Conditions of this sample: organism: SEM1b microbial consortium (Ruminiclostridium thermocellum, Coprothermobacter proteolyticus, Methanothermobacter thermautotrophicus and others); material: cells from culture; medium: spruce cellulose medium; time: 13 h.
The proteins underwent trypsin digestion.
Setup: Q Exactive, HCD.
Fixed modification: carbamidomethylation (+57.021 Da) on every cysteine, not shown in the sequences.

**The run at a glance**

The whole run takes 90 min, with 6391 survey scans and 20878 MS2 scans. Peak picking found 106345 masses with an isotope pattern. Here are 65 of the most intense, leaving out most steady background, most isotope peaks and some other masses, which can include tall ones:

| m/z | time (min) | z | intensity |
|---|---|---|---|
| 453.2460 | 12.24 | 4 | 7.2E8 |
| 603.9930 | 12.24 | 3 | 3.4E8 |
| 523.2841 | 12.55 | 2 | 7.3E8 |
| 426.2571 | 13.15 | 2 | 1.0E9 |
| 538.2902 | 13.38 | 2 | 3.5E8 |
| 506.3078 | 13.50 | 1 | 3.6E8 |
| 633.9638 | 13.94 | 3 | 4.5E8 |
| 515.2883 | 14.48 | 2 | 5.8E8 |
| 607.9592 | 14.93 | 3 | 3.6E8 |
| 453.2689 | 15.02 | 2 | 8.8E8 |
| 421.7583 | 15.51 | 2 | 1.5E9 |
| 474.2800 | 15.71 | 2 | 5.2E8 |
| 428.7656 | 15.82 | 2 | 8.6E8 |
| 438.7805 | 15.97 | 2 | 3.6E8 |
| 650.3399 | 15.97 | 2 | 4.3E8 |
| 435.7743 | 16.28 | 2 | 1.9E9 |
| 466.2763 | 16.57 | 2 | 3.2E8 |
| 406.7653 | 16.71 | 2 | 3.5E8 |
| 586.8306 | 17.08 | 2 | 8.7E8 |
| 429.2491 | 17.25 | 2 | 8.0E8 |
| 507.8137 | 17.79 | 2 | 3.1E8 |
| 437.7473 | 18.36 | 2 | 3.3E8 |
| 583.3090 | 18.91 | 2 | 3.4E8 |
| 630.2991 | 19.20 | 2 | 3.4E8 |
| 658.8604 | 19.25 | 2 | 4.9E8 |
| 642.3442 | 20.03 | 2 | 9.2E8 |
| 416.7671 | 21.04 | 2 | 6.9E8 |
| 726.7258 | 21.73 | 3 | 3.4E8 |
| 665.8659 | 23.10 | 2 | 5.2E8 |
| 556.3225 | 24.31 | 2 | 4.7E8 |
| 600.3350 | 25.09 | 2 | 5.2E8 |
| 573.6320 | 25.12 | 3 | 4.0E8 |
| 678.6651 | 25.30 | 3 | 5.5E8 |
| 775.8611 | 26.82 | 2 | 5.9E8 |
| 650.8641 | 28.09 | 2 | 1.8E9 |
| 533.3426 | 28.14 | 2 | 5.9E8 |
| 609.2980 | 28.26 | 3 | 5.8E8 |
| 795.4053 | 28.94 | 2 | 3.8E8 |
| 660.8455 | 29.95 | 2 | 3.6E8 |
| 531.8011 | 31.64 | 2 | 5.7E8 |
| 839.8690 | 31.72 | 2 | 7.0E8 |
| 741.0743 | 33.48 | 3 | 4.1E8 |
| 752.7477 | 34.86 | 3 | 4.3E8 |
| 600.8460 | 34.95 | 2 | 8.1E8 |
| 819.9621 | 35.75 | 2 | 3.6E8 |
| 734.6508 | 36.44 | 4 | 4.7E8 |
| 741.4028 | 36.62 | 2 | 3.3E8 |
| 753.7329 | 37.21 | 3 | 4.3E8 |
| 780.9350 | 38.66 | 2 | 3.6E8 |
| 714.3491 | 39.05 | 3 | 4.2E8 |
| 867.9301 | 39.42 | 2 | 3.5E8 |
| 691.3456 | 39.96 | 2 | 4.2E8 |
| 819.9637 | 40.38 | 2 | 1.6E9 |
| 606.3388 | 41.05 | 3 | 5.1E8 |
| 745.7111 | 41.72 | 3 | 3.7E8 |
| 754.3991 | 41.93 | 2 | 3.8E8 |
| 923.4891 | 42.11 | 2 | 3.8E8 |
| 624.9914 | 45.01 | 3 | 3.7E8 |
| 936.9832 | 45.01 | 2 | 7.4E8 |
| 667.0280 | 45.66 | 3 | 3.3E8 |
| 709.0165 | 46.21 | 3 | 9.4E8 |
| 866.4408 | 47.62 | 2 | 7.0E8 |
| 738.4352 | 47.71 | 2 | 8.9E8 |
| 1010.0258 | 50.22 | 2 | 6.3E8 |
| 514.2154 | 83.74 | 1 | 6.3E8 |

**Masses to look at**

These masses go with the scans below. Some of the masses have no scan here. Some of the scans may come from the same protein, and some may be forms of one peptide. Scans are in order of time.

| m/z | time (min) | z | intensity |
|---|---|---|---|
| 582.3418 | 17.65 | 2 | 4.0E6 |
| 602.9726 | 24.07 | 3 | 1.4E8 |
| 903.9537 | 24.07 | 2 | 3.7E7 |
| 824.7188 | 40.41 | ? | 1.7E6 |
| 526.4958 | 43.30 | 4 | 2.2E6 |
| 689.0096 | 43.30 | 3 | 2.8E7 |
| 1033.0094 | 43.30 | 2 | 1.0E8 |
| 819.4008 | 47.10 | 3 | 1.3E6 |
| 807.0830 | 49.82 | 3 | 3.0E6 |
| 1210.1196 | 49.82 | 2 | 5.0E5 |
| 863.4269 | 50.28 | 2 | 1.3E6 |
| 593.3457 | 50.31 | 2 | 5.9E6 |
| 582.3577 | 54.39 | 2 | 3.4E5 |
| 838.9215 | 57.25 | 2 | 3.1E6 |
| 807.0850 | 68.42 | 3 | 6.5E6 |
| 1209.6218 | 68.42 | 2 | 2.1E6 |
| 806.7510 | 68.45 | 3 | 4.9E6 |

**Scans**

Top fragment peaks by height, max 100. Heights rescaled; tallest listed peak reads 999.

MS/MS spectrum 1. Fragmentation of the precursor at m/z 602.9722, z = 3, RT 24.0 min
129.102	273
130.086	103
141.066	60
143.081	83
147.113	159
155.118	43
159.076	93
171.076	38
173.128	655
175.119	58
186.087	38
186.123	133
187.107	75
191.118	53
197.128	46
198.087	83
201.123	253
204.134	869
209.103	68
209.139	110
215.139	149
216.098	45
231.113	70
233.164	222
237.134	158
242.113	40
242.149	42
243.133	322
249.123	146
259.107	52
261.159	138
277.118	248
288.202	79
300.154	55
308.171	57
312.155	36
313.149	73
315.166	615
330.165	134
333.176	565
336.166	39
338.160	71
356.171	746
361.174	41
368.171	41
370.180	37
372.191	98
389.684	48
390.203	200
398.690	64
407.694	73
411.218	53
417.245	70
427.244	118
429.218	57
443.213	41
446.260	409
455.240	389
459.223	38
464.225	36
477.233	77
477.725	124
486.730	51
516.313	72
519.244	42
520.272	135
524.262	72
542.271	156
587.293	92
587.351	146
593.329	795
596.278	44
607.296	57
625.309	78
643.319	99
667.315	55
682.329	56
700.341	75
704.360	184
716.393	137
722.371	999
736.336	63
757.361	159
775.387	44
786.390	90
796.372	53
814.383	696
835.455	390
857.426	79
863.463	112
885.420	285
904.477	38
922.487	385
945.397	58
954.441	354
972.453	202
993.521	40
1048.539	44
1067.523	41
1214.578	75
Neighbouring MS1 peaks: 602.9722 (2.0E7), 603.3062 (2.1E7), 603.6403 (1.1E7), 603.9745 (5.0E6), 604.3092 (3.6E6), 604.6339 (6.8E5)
Interpretation: FAHVSTGGGASLEFLEGK
Estimated probability: 99%
Competing matches: none
Source protein: Phosphoglycerate kinase (pgk, B5Y8I0, Coprothermobacter proteolyticus)
Fragment ions: y1-18 129.102, y1-17 130.086, internal-TG-18 141.066, y1 147.113, internal-TG 159.076, internal-SL-28 173.128, internal-GGA 186.087, y2-18 186.123, y2-17 187.107, a2 191.118, internal-TGG-18 198.087, internal-SL 201.123, y2 204.134, internal-AH 209.103, internal-HV-28 209.139, internal-LE-28 215.139, internal-TGG 216.098, internal-FL-28 233.164, internal-HV 237.134, internal-LE 243.133, internal-EF-28 249.123, internal-EF-18 259.107, internal-FL 261.159, internal-EF 277.118, internal-LEG 300.154, internal-AHV 308.171, internal-SLE-18 312.155, y3-18 315.166, internal-SLE 330.165, y3 333.176, b3-18 338.160, b3 356.171, b8-18^2 370.180, internal-LEF-18 372.191, internal-LEF 390.203, b9-18^2 398.690, b9^2 407.694, a4 427.244, b10^2 443.213, y4 446.260, b4 455.240, internal-SLEF 477.233, b11-18^2 477.725, b11^2 486.730, internal-EFLE 519.244, b5-18 524.262, b5 542.271, y5 593.329, b6-18 625.309, b6 643.319, b7-18 682.329, b7 700.341, y6-18 704.360, y6 722.371, b8 757.361, y16-17^2 786.390, b9-18 796.372, b9 814.383, y7 835.455, a10 857.426, b10 885.420, y8-18 904.477, y8 922.487, b11-18 954.441, b11 972.453, y9 993.521, b12-18 1067.523, b13 1214.578

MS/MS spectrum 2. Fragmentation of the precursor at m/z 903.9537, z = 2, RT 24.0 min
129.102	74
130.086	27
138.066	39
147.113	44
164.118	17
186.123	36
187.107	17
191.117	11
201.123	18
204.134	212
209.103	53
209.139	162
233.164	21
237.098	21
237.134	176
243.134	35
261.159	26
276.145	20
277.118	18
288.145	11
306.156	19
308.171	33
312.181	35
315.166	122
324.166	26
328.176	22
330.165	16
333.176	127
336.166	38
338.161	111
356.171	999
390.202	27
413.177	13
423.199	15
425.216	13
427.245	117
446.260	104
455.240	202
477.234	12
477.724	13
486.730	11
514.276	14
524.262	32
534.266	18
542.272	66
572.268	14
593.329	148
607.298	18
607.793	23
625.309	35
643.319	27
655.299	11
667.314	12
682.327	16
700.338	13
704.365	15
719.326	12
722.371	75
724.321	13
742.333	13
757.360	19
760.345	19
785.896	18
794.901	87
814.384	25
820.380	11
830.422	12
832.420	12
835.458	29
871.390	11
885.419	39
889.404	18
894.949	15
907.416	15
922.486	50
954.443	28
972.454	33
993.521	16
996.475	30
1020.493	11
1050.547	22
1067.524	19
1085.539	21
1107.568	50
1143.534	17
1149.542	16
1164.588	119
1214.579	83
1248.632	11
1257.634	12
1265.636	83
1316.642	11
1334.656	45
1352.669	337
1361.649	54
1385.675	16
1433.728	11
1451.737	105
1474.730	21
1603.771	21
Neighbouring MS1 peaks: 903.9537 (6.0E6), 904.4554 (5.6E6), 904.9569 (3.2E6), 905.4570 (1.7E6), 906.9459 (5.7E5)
The same neutral mass as scan 1, at another charge and at about the same time. Recurring here: scan 1's y2, y3, y4, y5, y6, y7, y8 and y9.
Interpretation: FAHVSTGGGASLEFLEGK
Estimated probability: 99%
Competing matches: none
Source protein: Phosphoglycerate kinase (pgk, B5Y8I0, Coprothermobacter proteolyticus)
Fragment ions: y1-18 129.102, y1-17 130.086, y1 147.113, y2-18 186.123, y2-17 187.107, a2 191.117, internal-SL 201.123, y2 204.134, internal-AH 209.103, internal-HV-28 209.139, internal-FL-28 233.164, internal-HV 237.134, internal-LE 243.134, internal-FL 261.159, internal-EF 277.118, internal-HVS-18 306.156, internal-AHV 308.171, y3-18 315.166, internal-HVS 324.166, a3 328.176, internal-SLE 330.165, y3 333.176, b3-18 338.161, b3 356.171, internal-LEF 390.202, internal-HVST 425.216, a4 427.245, y4 446.260, b4 455.240, internal-SLEF 477.234, b11-18^2 477.724, b11^2 486.730, a5 514.276, b5-18 524.262, b12-18^2 534.266, b5 542.272, y5 593.329, b13^2 607.793, b6-18 625.309, b6 643.319, b7-18 682.327, b7 700.338, y6-18 704.365, y6 722.371, b8 757.360, y16-18^2 785.896, y16^2 794.901, b9 814.384, y17^2 830.422, y7 835.458, b10 885.419, precursor-18^2 894.949, y8 922.486, b11-18 954.443, b11 972.454, y9 993.521, y10 1050.547, b12-18 1067.524, b12 1085.539, y11 1107.568, y12 1164.588, b13 1214.579, y13 1265.636, y14-18 1334.656, y14 1352.669, b14 1361.649, y15-18 1433.728, y15 1451.737, b15 1474.730, b16 1603.771

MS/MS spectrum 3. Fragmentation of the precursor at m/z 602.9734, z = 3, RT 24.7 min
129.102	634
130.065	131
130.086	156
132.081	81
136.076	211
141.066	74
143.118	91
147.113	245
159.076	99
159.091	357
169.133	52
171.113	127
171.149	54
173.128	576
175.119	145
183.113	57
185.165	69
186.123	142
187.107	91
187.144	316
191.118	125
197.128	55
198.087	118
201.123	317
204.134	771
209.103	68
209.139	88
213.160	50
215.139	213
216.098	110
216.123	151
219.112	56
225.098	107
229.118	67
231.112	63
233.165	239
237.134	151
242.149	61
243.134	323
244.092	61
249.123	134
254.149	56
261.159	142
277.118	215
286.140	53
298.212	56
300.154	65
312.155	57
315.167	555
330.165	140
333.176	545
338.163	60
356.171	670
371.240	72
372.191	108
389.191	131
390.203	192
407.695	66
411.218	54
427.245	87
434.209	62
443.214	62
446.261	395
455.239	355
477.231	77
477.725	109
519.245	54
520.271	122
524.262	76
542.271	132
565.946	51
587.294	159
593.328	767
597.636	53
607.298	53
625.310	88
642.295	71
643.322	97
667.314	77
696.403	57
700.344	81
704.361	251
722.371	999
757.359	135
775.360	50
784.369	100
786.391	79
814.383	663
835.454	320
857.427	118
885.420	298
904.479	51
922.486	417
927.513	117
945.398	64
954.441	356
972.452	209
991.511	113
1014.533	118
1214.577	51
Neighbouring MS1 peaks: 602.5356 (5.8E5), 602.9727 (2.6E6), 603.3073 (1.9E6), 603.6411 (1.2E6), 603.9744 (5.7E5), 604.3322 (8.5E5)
The same precursor as scan 1. Recurring here: scan 1's y1, y2, y3, y4, y5, y6, y7 and y8.
Interpretation: FAHVSTGGGASLEFLEGK
Estimated probability: 99%
Competing matches: none
Source protein: Phosphoglycerate kinase (pgk, B5Y8I0, Coprothermobacter proteolyticus)
Fragment ions: y1-18 129.102, y1-17 130.086, internal-TG-18 141.066, y1 147.113, internal-TG 159.076, internal-SL-28 173.128, internal-SL-18 183.113, y2-18 186.123, y2-17 187.107, a2 191.118, internal-TGG-18 198.087, internal-SL 201.123, y2 204.134, internal-AH 209.103, internal-HV-28 209.139, internal-LE-28 215.139, internal-TGG 216.098, b2 219.112, internal-FL-28 233.165, internal-HV 237.134, internal-LE 243.134, internal-EF-28 249.123, internal-FL 261.159, internal-EF 277.118, internal-LEG 300.154, internal-SLE-18 312.155, y3-18 315.167, internal-SLE 330.165, y3 333.176, b3-18 338.163, b3 356.171, internal-LEF-18 372.191, internal-LEF 390.203, b9^2 407.695, a4 427.245, b10-18^2 434.209, b10^2 443.214, y4 446.261, b4 455.239, internal-SLEF 477.231, b11-18^2 477.725, internal-EFLE 519.245, b5-18 524.262, b5 542.271, y5 593.328, b6-18 625.310, b6 643.322, b7 700.344, y6-18 704.361, y6 722.371, b8 757.359, y16-17^2 786.391, b9 814.383, y7 835.454, a10 857.427, b10 885.420, y8-18 904.479, y8 922.486, b11-18 954.441, b11 972.452, b13 1214.577

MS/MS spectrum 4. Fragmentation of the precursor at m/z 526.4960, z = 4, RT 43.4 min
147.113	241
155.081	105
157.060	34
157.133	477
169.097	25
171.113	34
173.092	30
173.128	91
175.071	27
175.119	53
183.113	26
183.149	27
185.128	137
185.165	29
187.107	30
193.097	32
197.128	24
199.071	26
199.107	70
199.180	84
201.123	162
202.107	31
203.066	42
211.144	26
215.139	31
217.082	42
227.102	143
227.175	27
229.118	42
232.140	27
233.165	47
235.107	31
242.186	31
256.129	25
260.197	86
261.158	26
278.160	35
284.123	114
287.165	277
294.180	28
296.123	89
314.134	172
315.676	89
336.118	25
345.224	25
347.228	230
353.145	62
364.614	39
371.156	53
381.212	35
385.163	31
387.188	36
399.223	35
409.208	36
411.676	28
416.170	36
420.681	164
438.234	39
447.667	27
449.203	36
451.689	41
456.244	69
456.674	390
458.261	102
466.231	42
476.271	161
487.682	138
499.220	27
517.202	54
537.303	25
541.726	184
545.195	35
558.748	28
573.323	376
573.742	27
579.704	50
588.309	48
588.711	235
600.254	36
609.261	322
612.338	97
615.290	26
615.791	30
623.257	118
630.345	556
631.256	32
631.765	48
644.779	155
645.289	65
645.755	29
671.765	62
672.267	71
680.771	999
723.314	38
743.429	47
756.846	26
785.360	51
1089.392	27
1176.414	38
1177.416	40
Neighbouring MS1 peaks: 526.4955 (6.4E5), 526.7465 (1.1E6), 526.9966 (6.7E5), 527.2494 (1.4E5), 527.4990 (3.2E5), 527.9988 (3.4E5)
Interpretation: no peptide assigned

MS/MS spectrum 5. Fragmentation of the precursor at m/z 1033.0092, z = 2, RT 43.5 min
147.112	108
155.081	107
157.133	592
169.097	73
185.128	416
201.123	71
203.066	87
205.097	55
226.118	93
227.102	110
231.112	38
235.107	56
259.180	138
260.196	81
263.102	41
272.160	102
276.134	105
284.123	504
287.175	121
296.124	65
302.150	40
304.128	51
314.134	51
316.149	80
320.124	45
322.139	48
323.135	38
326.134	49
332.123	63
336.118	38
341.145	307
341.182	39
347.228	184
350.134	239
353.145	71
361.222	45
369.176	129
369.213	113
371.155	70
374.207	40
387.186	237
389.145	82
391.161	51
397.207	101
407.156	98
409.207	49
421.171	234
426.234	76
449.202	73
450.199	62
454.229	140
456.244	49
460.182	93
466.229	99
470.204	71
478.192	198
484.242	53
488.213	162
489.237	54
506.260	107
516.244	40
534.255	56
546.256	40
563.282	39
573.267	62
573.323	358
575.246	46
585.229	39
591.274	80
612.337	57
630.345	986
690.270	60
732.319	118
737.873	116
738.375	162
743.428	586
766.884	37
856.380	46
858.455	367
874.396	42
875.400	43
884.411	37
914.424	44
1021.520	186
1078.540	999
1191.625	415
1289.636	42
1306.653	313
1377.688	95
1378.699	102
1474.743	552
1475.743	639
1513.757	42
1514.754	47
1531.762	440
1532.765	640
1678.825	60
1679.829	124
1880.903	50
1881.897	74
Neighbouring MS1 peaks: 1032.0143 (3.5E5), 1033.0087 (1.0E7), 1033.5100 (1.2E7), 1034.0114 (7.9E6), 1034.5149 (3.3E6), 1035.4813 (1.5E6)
Interpretation: AISDFGPADIGYDIGPESIK
Estimated probability: 99%
Competing matches: none
Source protein: Phosphoglycerate kinase (pgk, B5Y8I0, Coprothermobacter proteolyticus)
Fragment ions: y1 147.112, internal-GP 155.081, a2 157.133, internal-PA 169.097, b2 185.128, internal-IS 201.123, internal-SD 203.066, internal-FG 205.097, internal-GPA 226.118, internal-PE 227.102, internal-DF-28 235.107, y2 260.196, internal-DF 263.102, b3 272.160, internal-PAD 284.123, internal-PES-18 296.124, internal-FGP 302.150, internal-PES 314.134, internal-ISD 316.149, internal-DFG 320.124, internal-SDF-18 332.123, internal-GYD 336.118, internal-GPAD 341.145, y3 347.228, internal-SDF 350.134, b4-18 369.176, internal-GPES 371.155, b4 387.186, internal-PADI 397.207, internal-SDFG 407.156, internal-DIGY 449.202, internal-PADIG 454.229, a5 506.260, b5-18 516.244, b5 534.255, a6 563.282, b6-18 573.267, y5 573.323, b6 591.274, y6-18 612.337, y6 630.345, y14^2 737.873, y14^2 M+1 738.375, y7 743.428, b9-18 856.380, y8 858.455, b9 874.396, b9 M+1 875.400, y9 1021.520, y10 1078.540, y11 1191.625, y12 1306.653, y13 1377.688, y13 M+1 1378.699, y14 1474.743, y14 M+1 1475.743, y15-18 1513.757, y15-18 M+1 1514.754, y15 1531.762, y15 M+1 1532.765, y16 1678.825, y18 1880.903, y18 M+1 1881.897

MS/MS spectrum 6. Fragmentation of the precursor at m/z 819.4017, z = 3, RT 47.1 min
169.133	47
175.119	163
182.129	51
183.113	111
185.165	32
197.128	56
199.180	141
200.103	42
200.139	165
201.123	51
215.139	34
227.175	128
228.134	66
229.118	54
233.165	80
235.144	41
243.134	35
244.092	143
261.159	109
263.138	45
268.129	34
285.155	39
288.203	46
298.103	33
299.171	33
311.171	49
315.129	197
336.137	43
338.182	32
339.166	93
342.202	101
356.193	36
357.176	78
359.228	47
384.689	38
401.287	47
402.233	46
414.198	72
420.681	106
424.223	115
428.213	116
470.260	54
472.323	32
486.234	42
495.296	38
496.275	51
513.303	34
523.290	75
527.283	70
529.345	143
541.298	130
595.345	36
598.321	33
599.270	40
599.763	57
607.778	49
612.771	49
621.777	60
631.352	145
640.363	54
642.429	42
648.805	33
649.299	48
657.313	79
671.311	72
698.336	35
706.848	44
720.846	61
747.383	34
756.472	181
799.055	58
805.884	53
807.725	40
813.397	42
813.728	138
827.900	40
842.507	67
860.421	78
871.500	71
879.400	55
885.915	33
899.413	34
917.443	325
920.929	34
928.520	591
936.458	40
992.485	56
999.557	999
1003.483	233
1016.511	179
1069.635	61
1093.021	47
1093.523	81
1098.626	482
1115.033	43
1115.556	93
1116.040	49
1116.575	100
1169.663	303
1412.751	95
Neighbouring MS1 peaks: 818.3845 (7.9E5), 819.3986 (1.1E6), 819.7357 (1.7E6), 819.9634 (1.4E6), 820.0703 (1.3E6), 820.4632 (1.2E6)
Interpretation: QVGAFLADFPGTVVVGGGDTANAVR + a calcium ion in place of two protons (+37.947 Da) (site open)
Estimated probability: 40%
Competing matches: something unlisted - 60%
Source protein: Phosphoglycerate kinase (pgk, B5Y8I0, Coprothermobacter proteolyticus), if the peptide is right
Fragment ions: y1 175.119, a2 200.139, b2 228.134, b3-17 268.129, b3 285.155, b4-18 338.182, b4-17 339.166, b4 356.193, b5-17 486.234, y6 631.352, precursor-18^3 813.397, precursor-17^3 813.728, y9 860.421, y10 917.443, y19^2 920.929, y11 1016.511, y23^2 1115.033

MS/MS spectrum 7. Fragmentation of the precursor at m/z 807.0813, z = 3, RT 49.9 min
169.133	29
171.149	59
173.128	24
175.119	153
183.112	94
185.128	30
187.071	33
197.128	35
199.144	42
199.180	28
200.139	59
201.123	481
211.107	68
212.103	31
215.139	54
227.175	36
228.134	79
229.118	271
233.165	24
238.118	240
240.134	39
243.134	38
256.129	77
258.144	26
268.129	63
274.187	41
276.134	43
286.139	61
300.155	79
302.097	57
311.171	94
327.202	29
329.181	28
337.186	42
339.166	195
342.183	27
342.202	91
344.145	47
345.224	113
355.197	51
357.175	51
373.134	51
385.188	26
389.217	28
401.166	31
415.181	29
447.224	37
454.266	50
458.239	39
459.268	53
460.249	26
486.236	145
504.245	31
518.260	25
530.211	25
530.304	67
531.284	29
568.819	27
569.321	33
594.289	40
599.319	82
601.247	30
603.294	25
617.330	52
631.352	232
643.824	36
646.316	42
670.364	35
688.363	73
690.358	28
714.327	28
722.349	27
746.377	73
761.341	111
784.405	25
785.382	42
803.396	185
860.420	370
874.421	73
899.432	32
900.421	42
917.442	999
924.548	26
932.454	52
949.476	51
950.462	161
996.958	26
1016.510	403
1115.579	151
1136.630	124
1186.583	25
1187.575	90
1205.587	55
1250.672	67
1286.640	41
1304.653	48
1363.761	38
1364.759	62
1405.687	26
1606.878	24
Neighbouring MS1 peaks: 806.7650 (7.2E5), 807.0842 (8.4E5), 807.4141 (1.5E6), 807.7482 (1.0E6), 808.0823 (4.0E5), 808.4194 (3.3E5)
Interpretation: Q[+0.9840]VGAFLADFPGTVVVGGGDTANAVR
Estimated probability: 99%
Competing matches: none
Source protein: Phosphoglycerate kinase (pgk, B5Y8I0, Coprothermobacter proteolyticus)
Fragment ions: internal-VV-28 171.149, y1 175.119, internal-LA 185.128, internal-AD 187.071, internal-VV 199.144, a2 201.123, b2-18 211.107, internal-VGA 228.134, b2 229.118, internal-PGT-18 238.118, internal-PGT 256.129, a3 258.144, b3-18 268.129, y2 274.187, internal-GAF 276.134, b3 286.139, internal-LAD 300.155, a4 329.181, b4-18 339.166, y3 345.224, internal-PGTV 355.197, b4 357.175, internal-GAFL 389.217, internal-FLAD 447.224, internal-PGTVV 454.266, y4 459.268, b5-18 486.236, b5 504.245, y5 530.304, b6-18 599.319, b6 617.330, y6 631.352, b7 688.363, y7 746.377, b8-18 785.382, b8 803.396, y9 860.420, y10-18 899.432, y10-17 900.421, y10 917.442, b9-18 932.454, b9 950.462, y11 1016.510, y12 1115.579, b12-18 1187.575, b12 1205.587, b13-18 1286.640, b13 1304.653

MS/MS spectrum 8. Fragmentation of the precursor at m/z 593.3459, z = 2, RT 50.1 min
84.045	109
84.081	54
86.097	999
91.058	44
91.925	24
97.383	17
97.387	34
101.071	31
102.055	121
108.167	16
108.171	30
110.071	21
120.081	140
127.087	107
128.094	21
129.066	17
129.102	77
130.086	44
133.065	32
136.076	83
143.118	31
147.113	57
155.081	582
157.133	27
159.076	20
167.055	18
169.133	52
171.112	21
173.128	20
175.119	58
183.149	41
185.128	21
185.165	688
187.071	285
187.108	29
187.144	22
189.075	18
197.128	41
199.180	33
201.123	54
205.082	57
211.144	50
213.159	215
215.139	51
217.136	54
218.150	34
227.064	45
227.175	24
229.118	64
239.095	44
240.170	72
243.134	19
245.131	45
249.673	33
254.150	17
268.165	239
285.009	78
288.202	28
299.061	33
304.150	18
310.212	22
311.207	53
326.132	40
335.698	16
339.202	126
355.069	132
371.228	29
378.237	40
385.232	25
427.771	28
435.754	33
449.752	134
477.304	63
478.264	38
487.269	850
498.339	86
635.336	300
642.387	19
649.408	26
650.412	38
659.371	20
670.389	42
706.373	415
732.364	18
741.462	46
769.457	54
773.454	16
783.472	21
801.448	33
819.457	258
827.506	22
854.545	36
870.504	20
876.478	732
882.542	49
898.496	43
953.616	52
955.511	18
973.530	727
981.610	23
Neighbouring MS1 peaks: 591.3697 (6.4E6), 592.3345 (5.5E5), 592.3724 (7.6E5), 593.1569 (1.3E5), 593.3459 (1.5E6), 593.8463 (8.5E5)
Interpretation: unknown

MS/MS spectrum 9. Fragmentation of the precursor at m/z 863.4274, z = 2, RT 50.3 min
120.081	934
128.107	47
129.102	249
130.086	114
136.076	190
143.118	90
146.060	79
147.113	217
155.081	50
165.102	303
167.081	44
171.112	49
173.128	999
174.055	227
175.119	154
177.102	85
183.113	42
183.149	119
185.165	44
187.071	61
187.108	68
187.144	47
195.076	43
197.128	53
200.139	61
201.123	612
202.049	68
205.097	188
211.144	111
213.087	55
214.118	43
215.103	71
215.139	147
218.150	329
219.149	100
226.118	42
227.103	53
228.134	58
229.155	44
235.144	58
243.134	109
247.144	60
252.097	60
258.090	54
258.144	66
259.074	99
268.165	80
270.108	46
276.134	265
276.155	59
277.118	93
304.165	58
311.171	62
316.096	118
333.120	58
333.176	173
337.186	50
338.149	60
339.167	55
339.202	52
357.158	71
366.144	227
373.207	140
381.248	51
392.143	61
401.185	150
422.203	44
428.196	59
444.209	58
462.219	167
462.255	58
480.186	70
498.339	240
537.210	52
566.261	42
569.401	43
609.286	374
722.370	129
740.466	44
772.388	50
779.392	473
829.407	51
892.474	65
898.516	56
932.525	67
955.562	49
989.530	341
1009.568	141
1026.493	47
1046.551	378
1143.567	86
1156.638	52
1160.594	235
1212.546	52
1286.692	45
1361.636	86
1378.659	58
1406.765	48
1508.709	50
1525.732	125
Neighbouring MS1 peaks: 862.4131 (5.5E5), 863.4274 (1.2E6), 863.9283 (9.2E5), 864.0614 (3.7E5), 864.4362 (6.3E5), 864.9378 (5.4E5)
Interpretation: TVFW[+31.9898]NGPLGLFEDAK
Estimated probability: 90%
Competing matches: none
Source protein: Phosphoglycerate kinase (pgk, B5Y8I0, Coprothermobacter proteolyticus)
Fragment ions: imm(F) 120.081, y1-18 129.102, y1-17 130.086, internal-LG-28 143.118, y1 147.113, internal-GP 155.081, internal-LG 171.112, a2 173.128, b2-18 183.113, internal-PL-28 183.149, internal-DA 187.071, y2-18 200.139, b2 201.123, internal-PL 211.144, y2 218.150, internal-VF-28 219.149, internal-VF 247.144, internal-GPL 268.165, internal-FE 277.118, internal-W[+31.9898]N 333.120, y3 333.176, internal-FW[+31.9898]-28 338.149, internal-FW[+31.9898] 366.144, internal-PLGL 381.248, internal-FED 392.143, y4-18 444.209, y4 462.219, internal-FW[+31.9898]N 480.186, internal-FW[+31.9898]NG 537.210, b4 566.261, y5 609.286, y6 722.370, y7 779.392, y8 892.474, y9 989.530, y10 1046.551, y11-17 1143.567, y11 1160.594, y12-17 1361.636, y12 1378.659, b13 1508.709, y13 1525.732

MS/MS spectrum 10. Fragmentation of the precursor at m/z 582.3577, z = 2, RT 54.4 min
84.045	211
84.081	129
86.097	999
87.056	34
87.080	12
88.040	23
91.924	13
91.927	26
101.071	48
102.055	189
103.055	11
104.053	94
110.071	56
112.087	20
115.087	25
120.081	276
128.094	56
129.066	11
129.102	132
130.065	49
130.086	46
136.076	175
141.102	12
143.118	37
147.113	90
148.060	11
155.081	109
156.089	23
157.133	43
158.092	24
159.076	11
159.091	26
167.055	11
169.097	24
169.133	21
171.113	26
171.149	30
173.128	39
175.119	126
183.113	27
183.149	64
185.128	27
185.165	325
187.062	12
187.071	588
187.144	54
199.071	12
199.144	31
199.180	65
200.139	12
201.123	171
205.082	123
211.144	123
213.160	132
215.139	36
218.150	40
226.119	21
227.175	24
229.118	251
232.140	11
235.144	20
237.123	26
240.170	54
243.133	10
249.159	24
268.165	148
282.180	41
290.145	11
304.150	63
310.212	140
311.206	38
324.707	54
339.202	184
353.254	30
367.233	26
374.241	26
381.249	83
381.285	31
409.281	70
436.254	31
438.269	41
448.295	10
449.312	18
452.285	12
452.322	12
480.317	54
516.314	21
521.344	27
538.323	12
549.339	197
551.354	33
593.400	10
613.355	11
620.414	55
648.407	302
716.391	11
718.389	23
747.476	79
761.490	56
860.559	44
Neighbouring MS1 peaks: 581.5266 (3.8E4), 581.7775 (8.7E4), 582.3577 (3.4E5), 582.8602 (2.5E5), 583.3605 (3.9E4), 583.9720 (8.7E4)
Interpretation: VLPGIAPLVVEG
Estimated probability: 99%
Competing matches: none
Source protein: Phosphoglycerate kinase (pgk, B5Y8I0, Coprothermobacter proteolyticus)
Fragment ions: imm(E-18) 84.045, imm(L/I) 86.097, imm(E) 102.055, a2 185.165, y2-18 187.071, y2 205.082, b2 213.160, internal-LPG 268.165, internal-IAP 282.180, y3 304.150, b3 310.212, internal-PGIA 339.202, b4 367.233, internal-LPGI 381.249, internal-PLVV 409.281, internal-PGIAP 436.254, a5 452.322, b5 480.317, internal-PLVVE 538.323, internal-PGIAPL 549.339, b6 551.354, y6 613.355, a7 620.414, b7 648.407, b8 761.490, b9 860.559

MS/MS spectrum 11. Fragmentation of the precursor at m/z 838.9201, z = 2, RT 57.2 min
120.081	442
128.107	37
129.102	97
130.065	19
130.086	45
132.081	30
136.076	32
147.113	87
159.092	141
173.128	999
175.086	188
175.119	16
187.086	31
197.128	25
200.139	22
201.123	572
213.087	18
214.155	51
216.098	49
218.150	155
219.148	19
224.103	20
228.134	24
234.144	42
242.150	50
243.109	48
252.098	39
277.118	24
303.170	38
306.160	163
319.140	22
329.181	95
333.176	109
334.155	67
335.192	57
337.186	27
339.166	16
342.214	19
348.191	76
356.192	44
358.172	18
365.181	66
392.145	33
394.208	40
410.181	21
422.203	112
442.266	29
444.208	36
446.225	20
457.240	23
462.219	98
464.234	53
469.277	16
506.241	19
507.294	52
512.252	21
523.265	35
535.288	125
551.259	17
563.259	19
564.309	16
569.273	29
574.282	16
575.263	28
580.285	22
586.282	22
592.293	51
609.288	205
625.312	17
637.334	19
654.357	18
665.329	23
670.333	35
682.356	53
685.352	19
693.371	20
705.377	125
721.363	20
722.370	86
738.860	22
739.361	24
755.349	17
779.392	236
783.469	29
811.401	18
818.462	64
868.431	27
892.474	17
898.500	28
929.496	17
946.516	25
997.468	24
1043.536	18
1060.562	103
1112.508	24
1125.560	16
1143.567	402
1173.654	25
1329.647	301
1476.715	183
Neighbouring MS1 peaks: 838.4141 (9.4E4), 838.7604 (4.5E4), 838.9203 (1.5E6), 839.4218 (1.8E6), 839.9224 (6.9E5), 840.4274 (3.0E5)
Against scan 9, this peptide measures about 49.01 Da lighter. Recurring here: scan 9's y1, y2, y3, y4, y5, y6, y7 and y8. Moved by the same mass: scan 9's y12 to 1329.647, y13 to 1476.715.
Interpretation: TVFWN[-17.0265]GPLGLFEDAK
Estimated probability: 70%
Competing matches: something unlisted - 30%
Source protein: Phosphoglycerate kinase (pgk, B5Y8I0, Coprothermobacter proteolyticus), if the peptide is right
Fragment ions: imm(F) 120.081, y1-18 129.102, y1-17 130.086, y1 147.113, imm(W) 159.092, a2 173.128, y2-18 200.139, b2 201.123, y2 218.150, internal-N[-17.0265]GP 252.098, internal-FE 277.118, internal-FW-28 306.160, y3 333.176, internal-FW 334.155, b3 348.191, internal-N[-17.0265]GPL 365.181, internal-FED 392.145, y4-18 444.208, y4 462.219, y5 609.288, y12^2 665.329, y6 722.370, y13^2 738.860, y13^2 M+1 739.361, y7 779.392, y8 892.474, y11-18 1125.560, y11 1143.567, y12 1329.647, y13 1476.715

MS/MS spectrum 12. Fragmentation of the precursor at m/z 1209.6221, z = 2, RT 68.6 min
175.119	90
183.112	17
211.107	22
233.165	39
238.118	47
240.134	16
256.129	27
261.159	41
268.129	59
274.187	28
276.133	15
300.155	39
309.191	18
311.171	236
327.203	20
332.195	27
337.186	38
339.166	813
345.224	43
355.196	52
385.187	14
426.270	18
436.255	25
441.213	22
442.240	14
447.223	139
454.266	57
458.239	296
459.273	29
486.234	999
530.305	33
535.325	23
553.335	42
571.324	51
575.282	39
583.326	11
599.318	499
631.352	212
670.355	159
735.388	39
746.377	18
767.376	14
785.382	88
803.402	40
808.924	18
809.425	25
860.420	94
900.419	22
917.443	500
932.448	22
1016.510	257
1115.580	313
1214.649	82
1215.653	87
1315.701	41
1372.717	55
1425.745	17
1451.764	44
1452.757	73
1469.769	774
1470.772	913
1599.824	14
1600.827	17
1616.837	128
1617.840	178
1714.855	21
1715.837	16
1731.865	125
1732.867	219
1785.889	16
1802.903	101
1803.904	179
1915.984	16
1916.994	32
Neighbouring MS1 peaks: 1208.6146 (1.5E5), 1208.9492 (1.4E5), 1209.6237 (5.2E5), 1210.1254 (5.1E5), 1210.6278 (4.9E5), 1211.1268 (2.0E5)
Compared with scan 7, this peptide measures about 0.99 Da lighter. The peaks in common include that scan's y3, y5, y6, y7, y9, y10, y11 and y12.
Interpretation: QVGAFLADFPGTVVVGGGDTANAVR
Estimated probability: 99%
Competing matches: none
Source protein: Phosphoglycerate kinase (pgk, B5Y8I0, Coprothermobacter proteolyticus)
Fragment ions: y1 175.119, b2-17 211.107, internal-FL-28 233.165, internal-PGT-18 238.118, internal-PGT 256.129, internal-FL 261.159, b3-17 268.129, y2 274.187, internal-GAF 276.133, internal-LAD 300.155, internal-AFL 332.195, b4-17 339.166, y3 345.224, internal-PGTV 355.196, y4-17 442.240, internal-FLAD 447.223, internal-PGTVV 454.266, b5-17 486.234, y5 530.305, internal-PGTVVV 553.335, b6-17 599.318, y6 631.352, b7-17 670.355, y16^2 735.388, y7 746.377, b8-17 785.382, y8 803.402, y17^2 808.924, y17^2 M+1 809.425, y9 860.420, y10-17 900.419, y10 917.443, b9-17 932.448, y11 1016.510, y12 1115.580, y13 1214.649, y13 M+1 1215.653, y14 1315.701, y15 1372.717, y16-18 1451.764, y16-18 M+1 1452.757, y16 1469.769, y16 M+1 1470.772, y17-17 1599.824, y17-17 M+1 1600.827, y17 1616.837, y17 M+1 1617.840, y18 1731.865, y18 M+1 1732.867, y19-17 1785.889, y19 1802.903, y19 M+1 1803.904, y20 1915.984, y20 M+1 1916.994

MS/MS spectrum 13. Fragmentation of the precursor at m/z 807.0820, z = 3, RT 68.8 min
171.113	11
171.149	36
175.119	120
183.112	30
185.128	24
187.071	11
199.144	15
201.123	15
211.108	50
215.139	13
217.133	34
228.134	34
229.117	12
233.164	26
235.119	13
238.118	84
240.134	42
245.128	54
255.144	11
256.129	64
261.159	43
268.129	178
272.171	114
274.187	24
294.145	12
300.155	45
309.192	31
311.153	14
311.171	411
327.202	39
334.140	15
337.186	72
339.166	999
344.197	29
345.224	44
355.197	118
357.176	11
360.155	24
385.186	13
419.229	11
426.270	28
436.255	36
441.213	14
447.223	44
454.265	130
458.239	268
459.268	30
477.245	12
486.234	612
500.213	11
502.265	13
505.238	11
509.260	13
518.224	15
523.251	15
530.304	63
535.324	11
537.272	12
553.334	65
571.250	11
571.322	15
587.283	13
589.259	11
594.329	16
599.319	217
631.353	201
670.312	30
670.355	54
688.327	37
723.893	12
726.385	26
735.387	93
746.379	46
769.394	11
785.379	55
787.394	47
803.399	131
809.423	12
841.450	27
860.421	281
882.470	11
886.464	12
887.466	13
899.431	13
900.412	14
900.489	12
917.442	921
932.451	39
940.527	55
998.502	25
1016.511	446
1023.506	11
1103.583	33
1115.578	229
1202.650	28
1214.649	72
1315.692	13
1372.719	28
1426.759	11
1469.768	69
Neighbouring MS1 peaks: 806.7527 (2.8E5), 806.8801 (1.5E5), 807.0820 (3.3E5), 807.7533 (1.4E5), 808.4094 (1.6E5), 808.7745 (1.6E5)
The same precursor as scan 7, but 19 min later. The peaks in common include that scan's y4, y5, y6, y7, y9, y10, y11 and y12.
Interpretation: Q[+0.9840]VGAFLADFPGTVVVGGGDTANAVR
Estimated probability: 99%
Competing matches: none
Source protein: Phosphoglycerate kinase (pgk, B5Y8I0, Coprothermobacter proteolyticus)
Fragment ions: internal-AV 171.113, internal-VV-28 171.149, y1 175.119, internal-LA 185.128, internal-AD 187.071, internal-VV 199.144, a2 201.123, b2-18 211.108, internal-FP-28 217.133, internal-VGA 228.134, b2 229.117, internal-FL-28 233.164, internal-PGT-18 238.118, internal-FP 245.128, internal-PGT 256.129, internal-FL 261.159, b3-18 268.129, y2 274.187, internal-LAD 300.155, internal-ADF 334.140, b4-18 339.166, y3 345.224, internal-PGTV 355.197, b4 357.176, internal-DFP 360.155, internal-FLAD 447.223, internal-PGTVV 454.265, y4 459.268, b5-18 486.234, y5 530.304, internal-PGTVVV 553.334, b6-18 599.319, y6 631.353, b7-18 670.355, y16-18^2 726.385, y16^2 735.387, y7 746.379, b8-18 785.379, b8 803.399, y9 860.421, y10-18 899.431, y10-17 900.412, y10 917.442, b9-18 932.451, y11-18 998.502, y11 1016.511, y12 1115.578, y13 1214.649, y14 1315.692, y15 1372.719, y16 1469.768

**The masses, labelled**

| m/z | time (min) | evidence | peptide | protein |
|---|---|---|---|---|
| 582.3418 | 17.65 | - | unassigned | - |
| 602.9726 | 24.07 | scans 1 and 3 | FAHVSTGGGASLEFLEGK | pgk |
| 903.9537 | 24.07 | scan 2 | FAHVSTGGGASLEFLEGK | pgk |
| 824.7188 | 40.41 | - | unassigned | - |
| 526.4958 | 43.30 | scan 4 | unassigned | - |
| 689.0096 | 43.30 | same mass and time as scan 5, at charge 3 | AISDFGPADIGYDIGPESIK | pgk |
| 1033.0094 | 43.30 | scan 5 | AISDFGPADIGYDIGPESIK | pgk |
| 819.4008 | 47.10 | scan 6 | QVGAFLADFPGTVVVGGGDTANAVR with a calcium ion in place of two protons (+37.947 Da) (unlocalised) (only a guess) | pgk, if the peptide is right |
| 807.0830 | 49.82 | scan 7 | Q[+0.9840]VGAFLADFPGTVVVGGGDTANAVR | pgk |
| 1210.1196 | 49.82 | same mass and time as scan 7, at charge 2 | Q[+0.9840]VGAFLADFPGTVVVGGGDTANAVR | pgk |
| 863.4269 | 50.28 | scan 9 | TVFW[+31.9898]NGPLGLFEDAK | pgk |
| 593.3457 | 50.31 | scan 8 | unassigned | - |
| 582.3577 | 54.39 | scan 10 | VLPGIAPLVVEG | pgk |
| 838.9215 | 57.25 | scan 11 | TVFWN[-17.0265]GPLGLFEDAK (uncertain) | pgk, if the peptide is right |
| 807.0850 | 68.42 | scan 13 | Q[+0.9840]VGAFLADFPGTVVVGGGDTANAVR | pgk |
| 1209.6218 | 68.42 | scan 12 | QVGAFLADFPGTVVVGGGDTANAVR | pgk |
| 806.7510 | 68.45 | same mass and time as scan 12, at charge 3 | QVGAFLADFPGTVVVGGGDTANAVR | pgk |

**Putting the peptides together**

- Scans 1, 2, 3, 5, 7, 9, 10, 12 and 13: 5 peptides of Phosphoglycerate kinase (pgk, B5Y8I0, Coprothermobacter proteolyticus). These scans cover residues 281-300, 311-325, 332-356 and 364-393 of its 393 residues. Scans 6 and 11 may belong here too.